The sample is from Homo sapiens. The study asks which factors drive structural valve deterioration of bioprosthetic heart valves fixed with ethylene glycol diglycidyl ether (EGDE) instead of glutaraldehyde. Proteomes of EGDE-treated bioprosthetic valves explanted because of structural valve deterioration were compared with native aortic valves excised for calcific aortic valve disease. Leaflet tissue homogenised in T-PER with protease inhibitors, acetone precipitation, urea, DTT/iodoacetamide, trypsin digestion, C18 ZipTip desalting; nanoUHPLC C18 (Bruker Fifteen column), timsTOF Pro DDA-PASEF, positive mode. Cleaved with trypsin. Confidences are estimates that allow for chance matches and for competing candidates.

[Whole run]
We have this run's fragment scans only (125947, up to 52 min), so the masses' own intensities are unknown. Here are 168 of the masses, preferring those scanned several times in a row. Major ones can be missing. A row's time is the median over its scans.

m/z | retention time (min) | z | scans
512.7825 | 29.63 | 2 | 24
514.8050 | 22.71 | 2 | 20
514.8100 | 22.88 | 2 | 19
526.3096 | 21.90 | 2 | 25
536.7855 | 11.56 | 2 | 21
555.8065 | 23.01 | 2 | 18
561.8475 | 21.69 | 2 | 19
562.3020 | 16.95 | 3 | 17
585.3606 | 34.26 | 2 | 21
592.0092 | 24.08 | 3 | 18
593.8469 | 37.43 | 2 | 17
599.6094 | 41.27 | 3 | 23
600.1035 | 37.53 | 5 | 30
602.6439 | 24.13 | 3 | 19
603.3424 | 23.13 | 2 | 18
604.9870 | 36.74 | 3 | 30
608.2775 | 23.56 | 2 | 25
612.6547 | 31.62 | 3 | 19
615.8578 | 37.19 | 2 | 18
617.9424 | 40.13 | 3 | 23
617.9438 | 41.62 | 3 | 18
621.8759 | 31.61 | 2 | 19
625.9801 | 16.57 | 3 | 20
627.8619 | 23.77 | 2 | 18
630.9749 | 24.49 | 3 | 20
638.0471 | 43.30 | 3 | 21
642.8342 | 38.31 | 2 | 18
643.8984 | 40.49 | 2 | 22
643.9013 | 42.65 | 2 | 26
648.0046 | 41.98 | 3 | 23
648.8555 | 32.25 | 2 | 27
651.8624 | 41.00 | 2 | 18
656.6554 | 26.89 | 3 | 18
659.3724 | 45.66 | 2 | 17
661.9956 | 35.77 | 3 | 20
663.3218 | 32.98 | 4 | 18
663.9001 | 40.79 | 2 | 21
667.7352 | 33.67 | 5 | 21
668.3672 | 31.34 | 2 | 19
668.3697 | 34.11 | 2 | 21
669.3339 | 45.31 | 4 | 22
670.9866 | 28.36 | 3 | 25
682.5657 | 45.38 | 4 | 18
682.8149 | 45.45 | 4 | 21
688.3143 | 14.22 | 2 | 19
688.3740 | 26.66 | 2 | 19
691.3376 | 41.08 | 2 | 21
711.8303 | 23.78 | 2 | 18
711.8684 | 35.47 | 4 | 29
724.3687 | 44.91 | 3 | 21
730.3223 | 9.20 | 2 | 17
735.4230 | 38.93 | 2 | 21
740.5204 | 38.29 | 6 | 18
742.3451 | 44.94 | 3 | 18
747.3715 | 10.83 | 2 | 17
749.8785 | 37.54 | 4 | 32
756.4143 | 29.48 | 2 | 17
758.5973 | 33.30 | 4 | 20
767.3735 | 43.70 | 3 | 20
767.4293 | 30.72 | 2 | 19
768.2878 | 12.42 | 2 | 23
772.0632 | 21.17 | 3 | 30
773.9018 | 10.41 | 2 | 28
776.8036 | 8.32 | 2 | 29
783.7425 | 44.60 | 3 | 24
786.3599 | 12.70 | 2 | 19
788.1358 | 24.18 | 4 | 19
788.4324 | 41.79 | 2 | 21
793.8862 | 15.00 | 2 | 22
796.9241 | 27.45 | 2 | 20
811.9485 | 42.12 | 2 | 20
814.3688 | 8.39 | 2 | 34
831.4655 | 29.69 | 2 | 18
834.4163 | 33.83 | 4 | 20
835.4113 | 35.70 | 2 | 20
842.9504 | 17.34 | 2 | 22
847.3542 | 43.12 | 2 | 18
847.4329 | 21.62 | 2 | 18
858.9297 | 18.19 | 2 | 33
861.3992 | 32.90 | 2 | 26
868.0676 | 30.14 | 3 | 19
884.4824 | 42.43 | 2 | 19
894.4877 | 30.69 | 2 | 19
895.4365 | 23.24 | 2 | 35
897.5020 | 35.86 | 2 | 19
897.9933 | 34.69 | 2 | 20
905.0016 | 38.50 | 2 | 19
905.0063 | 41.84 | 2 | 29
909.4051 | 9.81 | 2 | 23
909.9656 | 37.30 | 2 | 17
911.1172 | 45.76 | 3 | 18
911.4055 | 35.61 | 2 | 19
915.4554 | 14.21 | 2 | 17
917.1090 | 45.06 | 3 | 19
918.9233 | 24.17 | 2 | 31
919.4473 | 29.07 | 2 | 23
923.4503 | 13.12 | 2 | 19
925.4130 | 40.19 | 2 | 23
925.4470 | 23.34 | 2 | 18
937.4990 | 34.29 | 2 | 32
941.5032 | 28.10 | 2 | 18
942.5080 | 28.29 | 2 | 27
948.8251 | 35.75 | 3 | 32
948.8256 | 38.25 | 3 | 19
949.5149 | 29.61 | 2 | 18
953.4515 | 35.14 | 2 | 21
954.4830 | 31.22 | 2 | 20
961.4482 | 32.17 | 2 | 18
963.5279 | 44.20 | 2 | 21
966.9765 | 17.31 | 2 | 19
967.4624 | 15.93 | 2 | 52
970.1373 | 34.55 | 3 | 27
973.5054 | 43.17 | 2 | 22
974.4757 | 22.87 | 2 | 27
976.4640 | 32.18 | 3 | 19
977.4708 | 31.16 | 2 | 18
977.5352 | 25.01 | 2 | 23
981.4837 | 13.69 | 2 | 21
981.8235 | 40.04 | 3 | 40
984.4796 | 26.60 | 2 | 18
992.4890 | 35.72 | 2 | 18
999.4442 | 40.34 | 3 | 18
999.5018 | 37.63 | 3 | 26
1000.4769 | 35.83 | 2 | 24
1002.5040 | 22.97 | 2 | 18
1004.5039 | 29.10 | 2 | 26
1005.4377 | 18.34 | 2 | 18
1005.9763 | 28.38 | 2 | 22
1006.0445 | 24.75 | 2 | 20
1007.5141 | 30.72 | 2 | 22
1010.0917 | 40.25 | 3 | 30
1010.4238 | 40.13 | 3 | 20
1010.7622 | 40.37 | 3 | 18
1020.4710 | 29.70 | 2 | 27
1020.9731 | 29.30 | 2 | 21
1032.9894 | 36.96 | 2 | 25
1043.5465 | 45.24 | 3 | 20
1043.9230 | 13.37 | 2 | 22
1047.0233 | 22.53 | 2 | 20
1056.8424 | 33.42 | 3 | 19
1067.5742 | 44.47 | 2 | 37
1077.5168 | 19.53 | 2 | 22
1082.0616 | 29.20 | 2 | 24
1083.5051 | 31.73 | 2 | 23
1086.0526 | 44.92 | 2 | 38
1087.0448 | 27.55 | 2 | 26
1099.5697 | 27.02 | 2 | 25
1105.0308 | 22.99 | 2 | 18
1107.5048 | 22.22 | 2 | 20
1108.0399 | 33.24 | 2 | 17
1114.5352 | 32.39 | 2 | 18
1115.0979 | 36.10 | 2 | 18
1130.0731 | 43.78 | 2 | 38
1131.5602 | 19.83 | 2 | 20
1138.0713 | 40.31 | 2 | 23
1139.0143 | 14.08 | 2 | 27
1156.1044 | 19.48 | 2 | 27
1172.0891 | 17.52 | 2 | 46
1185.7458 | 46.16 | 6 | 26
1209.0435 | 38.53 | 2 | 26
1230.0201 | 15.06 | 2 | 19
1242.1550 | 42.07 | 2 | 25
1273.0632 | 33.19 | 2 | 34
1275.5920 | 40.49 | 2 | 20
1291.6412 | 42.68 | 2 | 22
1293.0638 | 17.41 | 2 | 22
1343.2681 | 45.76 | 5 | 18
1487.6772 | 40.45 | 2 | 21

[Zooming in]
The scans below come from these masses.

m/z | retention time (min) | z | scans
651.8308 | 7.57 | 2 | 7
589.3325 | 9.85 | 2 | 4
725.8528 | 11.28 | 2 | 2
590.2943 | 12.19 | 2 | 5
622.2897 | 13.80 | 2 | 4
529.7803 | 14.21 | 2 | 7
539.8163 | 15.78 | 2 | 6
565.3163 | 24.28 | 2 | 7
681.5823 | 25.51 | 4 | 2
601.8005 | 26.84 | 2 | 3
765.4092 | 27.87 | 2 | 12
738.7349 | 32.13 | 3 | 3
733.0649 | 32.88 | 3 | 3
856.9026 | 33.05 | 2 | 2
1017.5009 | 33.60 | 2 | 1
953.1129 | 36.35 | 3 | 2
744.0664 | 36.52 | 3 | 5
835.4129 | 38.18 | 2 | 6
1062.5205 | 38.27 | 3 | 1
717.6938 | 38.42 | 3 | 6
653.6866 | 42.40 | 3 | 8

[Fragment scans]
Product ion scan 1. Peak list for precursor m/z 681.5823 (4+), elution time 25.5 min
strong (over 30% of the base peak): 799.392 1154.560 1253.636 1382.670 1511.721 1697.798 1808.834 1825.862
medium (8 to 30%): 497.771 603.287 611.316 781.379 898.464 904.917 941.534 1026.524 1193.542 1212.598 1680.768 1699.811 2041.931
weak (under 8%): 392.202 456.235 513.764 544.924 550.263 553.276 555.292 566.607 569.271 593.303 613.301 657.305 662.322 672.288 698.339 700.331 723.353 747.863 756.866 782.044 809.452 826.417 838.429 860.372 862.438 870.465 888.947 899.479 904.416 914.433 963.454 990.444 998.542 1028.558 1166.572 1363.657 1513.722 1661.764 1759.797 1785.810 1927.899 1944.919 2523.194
Matched peaks: y4 (456.235), y5 +V (555.292), y7 +PW (838.429), y8++ +R (497.771), y9 +C(cam) (1154.560), y10 +V (1253.636), y11 +E (1382.670), y12 +E (1511.721), y13 +W (1697.798), y13+++ (566.607), y14 +Q (1825.862), b5 (611.316), b6 +S (698.339), b7 +T (799.392), b8 +V (898.464), b9 +Q (1026.524), b9++ (513.764), b10 +W (1212.598), y9-NH3++ (569.271), y12-NH3++ (747.863), y13-NH3 (1680.768), y14-NH3 (1808.834), y14-H2O++ (904.416), y14-NH3++ (904.917), b5-H2O (593.303), b7-H2O (781.379), b11-H2O++ (662.322), a8 (870.465)
Best match: EIRPN(deam)STVQWEEVC(cam)RPWVSGHR (fairly high, 95%)

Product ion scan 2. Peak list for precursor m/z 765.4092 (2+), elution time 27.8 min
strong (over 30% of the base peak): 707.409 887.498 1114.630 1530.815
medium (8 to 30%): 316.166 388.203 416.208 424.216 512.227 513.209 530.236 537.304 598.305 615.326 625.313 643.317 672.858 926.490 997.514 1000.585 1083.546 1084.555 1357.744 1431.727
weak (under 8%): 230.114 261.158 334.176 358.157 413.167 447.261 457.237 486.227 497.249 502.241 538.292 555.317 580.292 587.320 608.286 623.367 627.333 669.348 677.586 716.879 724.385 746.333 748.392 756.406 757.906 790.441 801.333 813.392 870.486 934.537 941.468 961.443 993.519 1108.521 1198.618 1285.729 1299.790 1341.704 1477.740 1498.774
Matched peaks: y2 +NK (261.158), y7 (887.498), y8 +I (1000.585), y11 +RNS (1357.744), b4 (530.236), b5 +I (643.317), b6 +L (756.406), b9 +WQK (1198.618), y7-NH3 (870.486), b4-H2O (512.227), b4-NH3 (513.209), b5-H2O (625.313)
Best match: (cam)-DRNSILWQKANK (medium, 75%); alternatively D(cam)RNSILWQKANK (very low, 10%); alternatively other (very low, 15%)
The fragments leave the site open.

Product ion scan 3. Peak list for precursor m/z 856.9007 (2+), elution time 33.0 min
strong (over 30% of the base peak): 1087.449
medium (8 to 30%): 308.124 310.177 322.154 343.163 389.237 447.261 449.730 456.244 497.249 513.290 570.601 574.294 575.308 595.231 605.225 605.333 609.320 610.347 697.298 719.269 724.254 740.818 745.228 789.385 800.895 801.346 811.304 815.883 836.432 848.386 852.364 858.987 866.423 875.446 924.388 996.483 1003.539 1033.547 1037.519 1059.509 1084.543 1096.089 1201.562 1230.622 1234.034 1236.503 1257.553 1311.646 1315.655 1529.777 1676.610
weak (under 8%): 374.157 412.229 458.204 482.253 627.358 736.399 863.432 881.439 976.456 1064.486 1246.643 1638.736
Matched peaks: y4 (595.231), y6 +TD (811.304), y7 +L (924.388), y8 +Y (1087.449), y10 +GI (1257.553), b3 +VNE (343.163), b4 +I (456.244), b9 (1003.539), b6-NH3 (609.320), prec-NH3++ (848.386), internal IGIY (447.261)
Best match: VNEIGIYLTDC(cam)MER (high, 99%)

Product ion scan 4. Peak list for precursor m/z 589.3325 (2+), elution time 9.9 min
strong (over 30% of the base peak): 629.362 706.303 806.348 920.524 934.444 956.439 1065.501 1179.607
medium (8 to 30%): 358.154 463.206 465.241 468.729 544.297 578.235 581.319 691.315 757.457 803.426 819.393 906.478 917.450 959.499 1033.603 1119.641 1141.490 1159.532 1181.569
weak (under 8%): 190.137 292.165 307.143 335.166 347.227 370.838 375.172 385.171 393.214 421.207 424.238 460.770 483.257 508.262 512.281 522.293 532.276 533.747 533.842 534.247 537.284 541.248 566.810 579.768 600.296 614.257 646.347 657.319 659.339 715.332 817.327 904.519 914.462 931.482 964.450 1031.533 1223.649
Matched peaks: y3 +TVK (347.227), y6 +PGQ (629.362), y7 +K (757.457), y8 +Y (920.524), y8++ (460.770), y9 +I (1033.603), b3 +(cam)-SIY (421.207), b5 +KP (646.347), b9 (1031.533), b4-NH3 (532.276), b8-H2O (914.462), a3 (393.214), internal PGQTV (483.257)
Best match: (cam)-SIYKPGQTVK (fairly high, 85%); alternatively other (very low, 15%)

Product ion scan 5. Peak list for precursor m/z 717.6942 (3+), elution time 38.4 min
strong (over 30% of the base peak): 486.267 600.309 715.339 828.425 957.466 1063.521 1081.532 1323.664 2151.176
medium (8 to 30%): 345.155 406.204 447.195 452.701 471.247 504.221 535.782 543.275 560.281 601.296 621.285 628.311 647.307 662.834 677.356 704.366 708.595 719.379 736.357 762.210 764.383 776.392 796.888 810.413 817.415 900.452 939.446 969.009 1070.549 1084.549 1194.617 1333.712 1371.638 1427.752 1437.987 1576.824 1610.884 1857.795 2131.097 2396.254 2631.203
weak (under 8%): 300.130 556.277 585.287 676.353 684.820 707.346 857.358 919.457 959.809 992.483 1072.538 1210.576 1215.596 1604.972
Matched peaks: no assignments
Best match: no peptide assigned

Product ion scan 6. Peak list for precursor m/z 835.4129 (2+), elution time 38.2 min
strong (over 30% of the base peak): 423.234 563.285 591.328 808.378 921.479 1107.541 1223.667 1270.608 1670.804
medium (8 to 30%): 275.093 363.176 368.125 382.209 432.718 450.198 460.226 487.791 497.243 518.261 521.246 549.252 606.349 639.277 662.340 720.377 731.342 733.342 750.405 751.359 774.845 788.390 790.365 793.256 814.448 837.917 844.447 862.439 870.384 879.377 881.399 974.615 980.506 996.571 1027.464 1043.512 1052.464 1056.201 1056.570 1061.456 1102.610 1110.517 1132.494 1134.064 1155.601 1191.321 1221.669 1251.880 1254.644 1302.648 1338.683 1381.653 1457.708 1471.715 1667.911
Matched peaks: y4 (423.234), y6 +PA (591.328), y7 +C(cam) (751.359), y8 +G (808.378), y10 +WL (1107.541), y11 +Y (1270.608), b5 (563.285), b7 +WL (862.439), y12-NH3 (1381.653), b4-H2O (382.209), b7-H2O (844.447), internal APGH (363.176)
Best match: SIAQYWLGC(cam)PAPGHL (high, 99%)

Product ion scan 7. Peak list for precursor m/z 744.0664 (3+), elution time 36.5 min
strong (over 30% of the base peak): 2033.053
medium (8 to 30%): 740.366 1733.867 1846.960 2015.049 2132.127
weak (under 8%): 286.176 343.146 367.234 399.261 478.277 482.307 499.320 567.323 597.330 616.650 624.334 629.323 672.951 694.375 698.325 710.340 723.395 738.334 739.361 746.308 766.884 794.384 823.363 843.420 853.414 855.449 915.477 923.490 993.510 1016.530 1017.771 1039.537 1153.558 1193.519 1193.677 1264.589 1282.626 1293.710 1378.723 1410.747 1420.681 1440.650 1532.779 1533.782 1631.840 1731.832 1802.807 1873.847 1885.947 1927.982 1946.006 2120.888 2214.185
Matched peaks: y4 (567.323), y5 +G (624.334), y12 (1532.779), y12++ (766.884), y13 +V (1631.840), y15++ +LT (923.490), y17++ +SV (1016.530), b3 +VVS (286.176), b11 (1193.677), b11++ (597.330), y16-NH3 (1927.982), y17-NH3 (2015.049), b4-H2O (367.234), y12 isotope (1533.782)
Best match: VVSVLTVVH(ox)QDWLNGKEYK (very low, 30%); alternatively VVSVLTVVHQDW(ox)LNGKEYK (very low, 5%); alternatively other (medium, 65%)
The fragments leave the site open.

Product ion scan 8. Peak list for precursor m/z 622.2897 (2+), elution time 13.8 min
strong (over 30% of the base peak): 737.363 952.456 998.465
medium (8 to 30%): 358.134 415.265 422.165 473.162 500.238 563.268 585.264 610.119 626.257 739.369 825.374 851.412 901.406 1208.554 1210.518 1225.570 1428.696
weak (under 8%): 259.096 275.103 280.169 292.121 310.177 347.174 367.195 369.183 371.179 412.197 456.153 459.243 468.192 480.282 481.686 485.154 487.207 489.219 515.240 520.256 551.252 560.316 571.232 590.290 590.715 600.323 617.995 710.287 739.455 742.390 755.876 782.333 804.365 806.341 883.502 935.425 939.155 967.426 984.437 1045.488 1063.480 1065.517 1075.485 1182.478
Matched peaks: y2 +YK (310.177), y3 +G (367.195), y4 +I (480.282), y6 +PC(cam) (737.363), y6++ (369.183), y7 +N (851.412), y8 +T (952.456), y8-NH3 (935.425), y9-NH3 (1063.480), b2-NH3 (275.103), b4-H2O (489.219)
Best match: YQTNPC(cam)IGYK (high, 99%)

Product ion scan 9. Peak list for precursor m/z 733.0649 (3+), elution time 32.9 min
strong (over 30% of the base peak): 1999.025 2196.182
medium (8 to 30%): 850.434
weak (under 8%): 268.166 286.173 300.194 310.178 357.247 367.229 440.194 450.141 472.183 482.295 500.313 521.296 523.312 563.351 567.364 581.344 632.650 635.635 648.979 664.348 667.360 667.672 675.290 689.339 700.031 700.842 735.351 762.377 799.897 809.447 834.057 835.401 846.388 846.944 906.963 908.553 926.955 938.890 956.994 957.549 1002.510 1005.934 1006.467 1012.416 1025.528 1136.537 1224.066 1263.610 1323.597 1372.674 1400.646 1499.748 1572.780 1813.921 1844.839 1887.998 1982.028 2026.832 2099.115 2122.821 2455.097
Matched peaks: y2 +YK (310.178), y10 (1263.610), y11 +H (1400.646), y11++ (700.842), y12 +V (1499.748), y13++ +V (799.897), y14++ +T (850.434), y15++ +L (906.963), y17 +SV (1999.025), b3 +VVS (286.173), b17 (1887.998), y8-H2O (1002.510), y17-NH3 (1982.028), b3-H2O (268.166), b4-H2O (367.229), b10-NH3++ (523.312), internal SVL (300.194)
Best match: VVSVLTVVHQDWLN(-nh3)GKEYK (very low, 25%); alternatively VVSVLTVVHQ(-nh3)DWLNGKEYK (very low, 10%); alternatively other (medium, 65%)
The fragments leave the site open.

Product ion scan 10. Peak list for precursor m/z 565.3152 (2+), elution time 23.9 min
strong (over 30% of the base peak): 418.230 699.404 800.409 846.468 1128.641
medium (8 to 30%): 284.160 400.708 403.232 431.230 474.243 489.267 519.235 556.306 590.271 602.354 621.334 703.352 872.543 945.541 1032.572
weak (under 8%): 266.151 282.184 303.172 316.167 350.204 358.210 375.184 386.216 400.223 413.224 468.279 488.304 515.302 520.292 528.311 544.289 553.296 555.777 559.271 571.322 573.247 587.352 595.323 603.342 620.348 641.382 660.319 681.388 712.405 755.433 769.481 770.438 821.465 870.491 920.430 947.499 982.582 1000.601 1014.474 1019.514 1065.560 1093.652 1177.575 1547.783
Matched peaks: y4 (418.230), y5 +A (489.267), y6 +L (602.354), y7 +P (699.404), y7++ (350.204), y8 +F (846.468), y9 +V (945.541), y10 +S (1032.572), b3 +PSV (284.160), b4 +F (431.230), b7 +PLA (712.405), y4-H2O (400.223), y7-H2O (681.388), b3-H2O (266.151), b4-H2O (413.224), a4 (403.232), prec-H2O++ (556.306), internal PLA (282.184), internal FPL (358.210), internal PLAPSS (553.296)
Best match: PSVFPLAPSSK (high, 99%)

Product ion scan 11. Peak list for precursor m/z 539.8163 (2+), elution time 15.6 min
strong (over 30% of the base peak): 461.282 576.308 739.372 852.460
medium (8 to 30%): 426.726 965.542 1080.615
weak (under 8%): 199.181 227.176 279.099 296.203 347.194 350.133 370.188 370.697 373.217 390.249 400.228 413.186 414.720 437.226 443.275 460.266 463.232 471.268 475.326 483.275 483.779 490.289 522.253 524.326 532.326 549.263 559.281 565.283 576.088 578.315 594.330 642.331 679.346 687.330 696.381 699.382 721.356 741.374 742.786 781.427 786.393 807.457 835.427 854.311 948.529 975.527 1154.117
Matched peaks: y3 +SLQ (347.194), y6 +AAS (576.308), y7 +Y (739.372), y8 +I (852.460), y9 +L (965.542), b2 +LL (227.176), y6-NH3 (559.281), y7-H2O (721.356), y8-NH3 (835.427), y9-NH3 (948.529), a2 (199.181), internal LIYA (461.282)
Best match: LLIYAASSLQ (fairly high, 90%)

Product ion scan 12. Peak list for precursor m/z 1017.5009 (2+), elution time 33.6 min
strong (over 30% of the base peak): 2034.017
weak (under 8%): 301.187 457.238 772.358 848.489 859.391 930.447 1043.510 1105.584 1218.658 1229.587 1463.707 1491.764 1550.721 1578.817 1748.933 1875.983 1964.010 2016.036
Matched peaks: y6 (772.358), y7 +S (859.391), y9 +IA (1043.510), y10 +W (1229.587), y13 +SAY (1550.721), b17++ (930.447)
Best match: ALDALSAYWIASHTTEER (fairly high, 90%)

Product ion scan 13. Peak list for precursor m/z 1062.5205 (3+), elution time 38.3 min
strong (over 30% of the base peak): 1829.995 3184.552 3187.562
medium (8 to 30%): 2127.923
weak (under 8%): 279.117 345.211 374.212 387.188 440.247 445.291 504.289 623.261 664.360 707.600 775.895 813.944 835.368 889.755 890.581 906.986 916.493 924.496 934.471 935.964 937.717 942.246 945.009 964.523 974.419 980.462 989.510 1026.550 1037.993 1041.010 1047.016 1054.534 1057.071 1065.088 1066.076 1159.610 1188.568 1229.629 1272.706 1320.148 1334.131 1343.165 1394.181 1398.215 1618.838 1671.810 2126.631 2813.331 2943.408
Matched peaks: y8 (974.419), y10 +TL (1188.568), b4 (504.289), b24 (2813.331), b18-H2O++ (1041.010)
Best match: YNILPEKEEFPFALGVQTLPQTC(cam)DEPK + a sodium ion in place of a proton (+21.982 Da) (site open) (low, 40%); alternatively MFIFAILPDGEVVGDSEKFEIENC(cam)LANK (very low, 10%); alternatively other (low, 50%)
The fragments do not clearly separate these candidates.

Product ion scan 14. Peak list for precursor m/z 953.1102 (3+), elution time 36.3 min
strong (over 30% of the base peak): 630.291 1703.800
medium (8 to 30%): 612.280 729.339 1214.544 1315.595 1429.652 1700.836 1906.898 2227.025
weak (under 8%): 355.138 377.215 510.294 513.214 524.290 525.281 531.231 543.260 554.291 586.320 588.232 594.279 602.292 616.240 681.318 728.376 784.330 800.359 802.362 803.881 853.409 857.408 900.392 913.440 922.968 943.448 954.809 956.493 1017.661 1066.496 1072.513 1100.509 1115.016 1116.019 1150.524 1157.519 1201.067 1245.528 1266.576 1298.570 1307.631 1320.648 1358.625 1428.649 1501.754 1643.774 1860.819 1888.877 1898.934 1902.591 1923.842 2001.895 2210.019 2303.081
Matched peaks: y3 +TTR (377.215), y4 +F (524.290), y6 +GF (728.376), y7 +E (857.408), y9 +NE (1100.509), y10 +G (1157.519), y11 +G (1214.544), y12 +T (1315.595), y13 +I (1428.649), b6 (531.231), b7 +V (630.291), b13 (1245.528), b14 +L (1358.625), b15 +A (1429.652), b17 +IT (1643.774), y12-NH3 (1298.570), y21-H2O (2210.019), b4-H2O (355.138), b6-H2O (513.214), b7-H2O (612.280), internal PGDSMQ (616.240)
Best match: MGPSSAVPGDSMQLAITGGNEEGFFTTR (fairly high, 90%)

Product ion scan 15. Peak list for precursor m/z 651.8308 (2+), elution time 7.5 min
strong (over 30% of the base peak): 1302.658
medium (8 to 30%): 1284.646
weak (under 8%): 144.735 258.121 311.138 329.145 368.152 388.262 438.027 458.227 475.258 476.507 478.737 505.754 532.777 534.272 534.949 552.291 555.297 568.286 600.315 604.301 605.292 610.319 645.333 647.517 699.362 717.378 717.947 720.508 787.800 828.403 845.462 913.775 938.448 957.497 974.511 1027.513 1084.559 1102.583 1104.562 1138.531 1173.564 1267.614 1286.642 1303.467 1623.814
Matched peaks: y4 (475.258), y5 +E (604.301), y6 +L (717.378), y7 +K (845.462), y8 +E (974.511), y9 +Q (1102.583), b3 +EAQ (329.145), b6 +EKL (699.362), b7 +E (828.403), b8++ +Q (478.737), b9 +A (1027.513), y4-NH3 (458.227), y8-NH3 (957.497), y9-H2O (1084.559), b3-H2O (311.138), b8-H2O (938.448), b10-H2O (1138.531), prec (1302.658)
Best match: EAQEKLEQAEK (high, 99%)

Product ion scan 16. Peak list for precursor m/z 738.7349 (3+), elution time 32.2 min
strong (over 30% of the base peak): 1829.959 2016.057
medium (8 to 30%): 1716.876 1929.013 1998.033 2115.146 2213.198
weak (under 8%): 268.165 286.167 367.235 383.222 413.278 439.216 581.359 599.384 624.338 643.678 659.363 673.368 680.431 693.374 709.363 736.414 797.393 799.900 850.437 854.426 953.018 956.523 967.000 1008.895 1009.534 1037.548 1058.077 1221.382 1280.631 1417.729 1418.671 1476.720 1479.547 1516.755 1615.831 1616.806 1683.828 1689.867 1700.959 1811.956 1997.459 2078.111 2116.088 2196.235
Matched peaks: y3 +EYK (439.216), y5 +GK (624.338), y8 +WLN (1037.548), y10 +QD (1280.631), y12 +VH (1516.755), y13 +V (1615.831), y14 +T (1716.876), y15 +L (1829.959), y16 +V (1929.013), y16+++ (643.678), y17 +S (2016.057), y18 +V (2115.146), y18++ (1058.077), b6 (599.384), b17++ (953.018), y13-NH3++ (799.900), y14-NH3++ (850.437), y15-H2O (1811.956), y17-H2O (1998.033), b3-H2O (268.165), b4-H2O (367.235), b6-H2O (581.359), b7-H2O (680.431), b12-H2O++ (673.368), internal VLTV (413.278)
Best match: VVSVLTVVHQDWLNGKEYK (high, 99%)

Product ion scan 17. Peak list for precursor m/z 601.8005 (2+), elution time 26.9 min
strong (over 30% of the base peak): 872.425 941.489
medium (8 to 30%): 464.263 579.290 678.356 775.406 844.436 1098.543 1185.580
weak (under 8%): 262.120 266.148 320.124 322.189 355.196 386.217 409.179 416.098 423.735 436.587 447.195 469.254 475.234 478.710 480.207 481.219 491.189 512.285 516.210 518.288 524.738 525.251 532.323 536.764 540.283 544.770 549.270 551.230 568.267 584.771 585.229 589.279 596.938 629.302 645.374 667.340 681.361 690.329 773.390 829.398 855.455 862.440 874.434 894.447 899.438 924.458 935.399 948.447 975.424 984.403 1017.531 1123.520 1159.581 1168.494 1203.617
Matched peaks: y2 +FR (322.189), y4 +AA (464.263), y5 +D (579.290), y6 +V (678.356), y7 +P (775.406), y8 +S(-h2o) (844.436), y9 +P (941.489), b2 +NF (262.120), b5 +PS(-h2o)P (525.251), y9-NH3 (924.458), internal PS(-h2o)PVDA (549.270)
Best match: NFPS(-h2o)PVDAAFR (fairly high, 90%)

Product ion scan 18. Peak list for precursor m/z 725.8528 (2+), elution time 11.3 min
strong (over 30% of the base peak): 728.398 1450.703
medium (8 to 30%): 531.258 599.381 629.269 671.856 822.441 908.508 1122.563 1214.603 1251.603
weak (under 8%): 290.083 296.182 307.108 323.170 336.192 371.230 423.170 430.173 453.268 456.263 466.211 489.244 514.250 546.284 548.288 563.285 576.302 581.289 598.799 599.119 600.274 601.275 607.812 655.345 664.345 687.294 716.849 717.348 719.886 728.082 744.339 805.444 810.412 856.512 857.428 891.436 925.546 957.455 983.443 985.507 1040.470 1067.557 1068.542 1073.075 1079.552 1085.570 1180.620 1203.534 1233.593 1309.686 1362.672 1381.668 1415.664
Matched peaks: y8 (822.441), y9 +Y (985.507), y10 +H (1122.563), y11 +E (1251.603), b4 (466.211), b5 +Y (629.269), b9 (983.443), b10 +G (1040.470), b11 +Y (1203.534), y11-H2O (1233.593), a5 (601.275), prec-H2O++ (716.849), prec-NH3++ (717.348), prec (1450.703)
Best match: AQEHYPVSAGYTK (high, 99%)

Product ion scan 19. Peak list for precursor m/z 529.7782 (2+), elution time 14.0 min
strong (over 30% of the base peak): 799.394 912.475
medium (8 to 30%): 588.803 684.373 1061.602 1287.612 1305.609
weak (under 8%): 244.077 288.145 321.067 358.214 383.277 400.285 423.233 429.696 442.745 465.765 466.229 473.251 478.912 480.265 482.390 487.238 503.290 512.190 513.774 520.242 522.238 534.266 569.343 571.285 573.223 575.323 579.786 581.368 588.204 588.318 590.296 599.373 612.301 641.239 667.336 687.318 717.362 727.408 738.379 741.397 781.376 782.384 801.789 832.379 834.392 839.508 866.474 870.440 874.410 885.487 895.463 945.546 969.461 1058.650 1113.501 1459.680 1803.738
Matched peaks: y7 (832.379), b3 +LLR (383.277), b5 +DA (569.343), b6 +D (684.373), b7 +D (799.394), b8 +L (912.475), b6-NH3 (667.336), b7-H2O (781.376), b8-NH3 (895.463)
Best match: LLRDADDLQ (high, 99%)

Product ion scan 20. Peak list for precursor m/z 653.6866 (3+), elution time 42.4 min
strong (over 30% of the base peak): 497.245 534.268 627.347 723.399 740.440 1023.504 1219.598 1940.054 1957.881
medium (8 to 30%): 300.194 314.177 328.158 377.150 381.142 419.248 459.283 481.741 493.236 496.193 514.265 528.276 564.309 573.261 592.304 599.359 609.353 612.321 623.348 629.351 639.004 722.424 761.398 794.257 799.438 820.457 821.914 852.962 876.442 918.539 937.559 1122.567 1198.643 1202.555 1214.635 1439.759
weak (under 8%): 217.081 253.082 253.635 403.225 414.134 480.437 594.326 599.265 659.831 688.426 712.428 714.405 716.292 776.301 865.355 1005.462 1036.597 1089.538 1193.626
Matched peaks: y3 +QQK (403.225), y4 +M (534.268), y6 +NL (761.398), y8 +FD (1023.504), y9 +V (1122.567), y10 +P (1219.598), b3 +ISV (300.194), b5 +NN (528.276), b6 +V (627.347), b7 +L (740.440), b11 (1198.643), y14-NH3++ (821.914), b7-H2O (722.424), b7-NH3 (723.399), b8-NH3 (820.457), b9-H2O (918.539)
Best match: ISVNNVLPVFDNLMQQK (high, 99%)

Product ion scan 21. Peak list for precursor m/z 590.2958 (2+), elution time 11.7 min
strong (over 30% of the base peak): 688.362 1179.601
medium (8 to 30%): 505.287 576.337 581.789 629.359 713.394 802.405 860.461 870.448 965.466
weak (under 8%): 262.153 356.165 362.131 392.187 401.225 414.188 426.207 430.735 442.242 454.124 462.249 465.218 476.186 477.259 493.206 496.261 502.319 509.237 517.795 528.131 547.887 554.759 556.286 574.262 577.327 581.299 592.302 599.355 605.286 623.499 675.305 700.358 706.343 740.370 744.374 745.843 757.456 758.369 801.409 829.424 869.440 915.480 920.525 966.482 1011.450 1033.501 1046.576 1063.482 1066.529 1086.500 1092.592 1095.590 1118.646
Matched peaks: y6 (576.337), y7 +H (713.394), y8 +F (860.461), y8++ (430.735), y9++ +M (496.261), b6 (675.305), prec-H2O++ (581.299), prec-NH3++ (581.789)
Best match: STMFHATVASK (fairly high, 90%)

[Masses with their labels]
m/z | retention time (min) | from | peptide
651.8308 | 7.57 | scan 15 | EAQEKLEQAEK
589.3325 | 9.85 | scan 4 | (cam)-SIYKPGQTVK
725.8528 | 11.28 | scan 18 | AQEHYPVSAGYTK
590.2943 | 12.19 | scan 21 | STMFHATVASK
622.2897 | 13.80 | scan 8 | YQTNPC(cam)IGYK
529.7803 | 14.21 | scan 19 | LLRDADDLQ
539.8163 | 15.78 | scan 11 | LLIYAASSLQ
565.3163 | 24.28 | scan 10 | PSVFPLAPSSK
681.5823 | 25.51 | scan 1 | EIRPN(deam)STVQWEEVC(cam)RPWVSGHR
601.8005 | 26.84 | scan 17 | NFPS(-h2o)PVDAAFR
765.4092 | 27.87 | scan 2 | (cam)-DRNSILWQKANK (site uncertain)
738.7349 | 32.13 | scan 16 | VVSVLTVVHQDWLNGKEYK
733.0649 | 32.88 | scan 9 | VVSVLTVVHQDWLN(-nh3)GKEYK (only a guess)
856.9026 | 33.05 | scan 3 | VNEIGIYLTDC(cam)MER
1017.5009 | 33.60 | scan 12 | ALDALSAYWIASHTTEER
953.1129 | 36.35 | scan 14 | MGPSSAVPGDSMQLAITGGNEEGFFTTR
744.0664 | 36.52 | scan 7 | VVSVLTVVH(ox)QDWLNGKEYK (only a guess)
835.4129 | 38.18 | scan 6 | SIAQYWLGC(cam)PAPGHL
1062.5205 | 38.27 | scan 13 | YNILPEKEEFPFALGVQTLPQTC(cam)DEPK with a sodium ion in place of a proton (+21.982 Da) (unlocalised) (only a guess)
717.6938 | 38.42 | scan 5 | unlabelled
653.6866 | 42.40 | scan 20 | ISVNNVLPVFDNLMQQK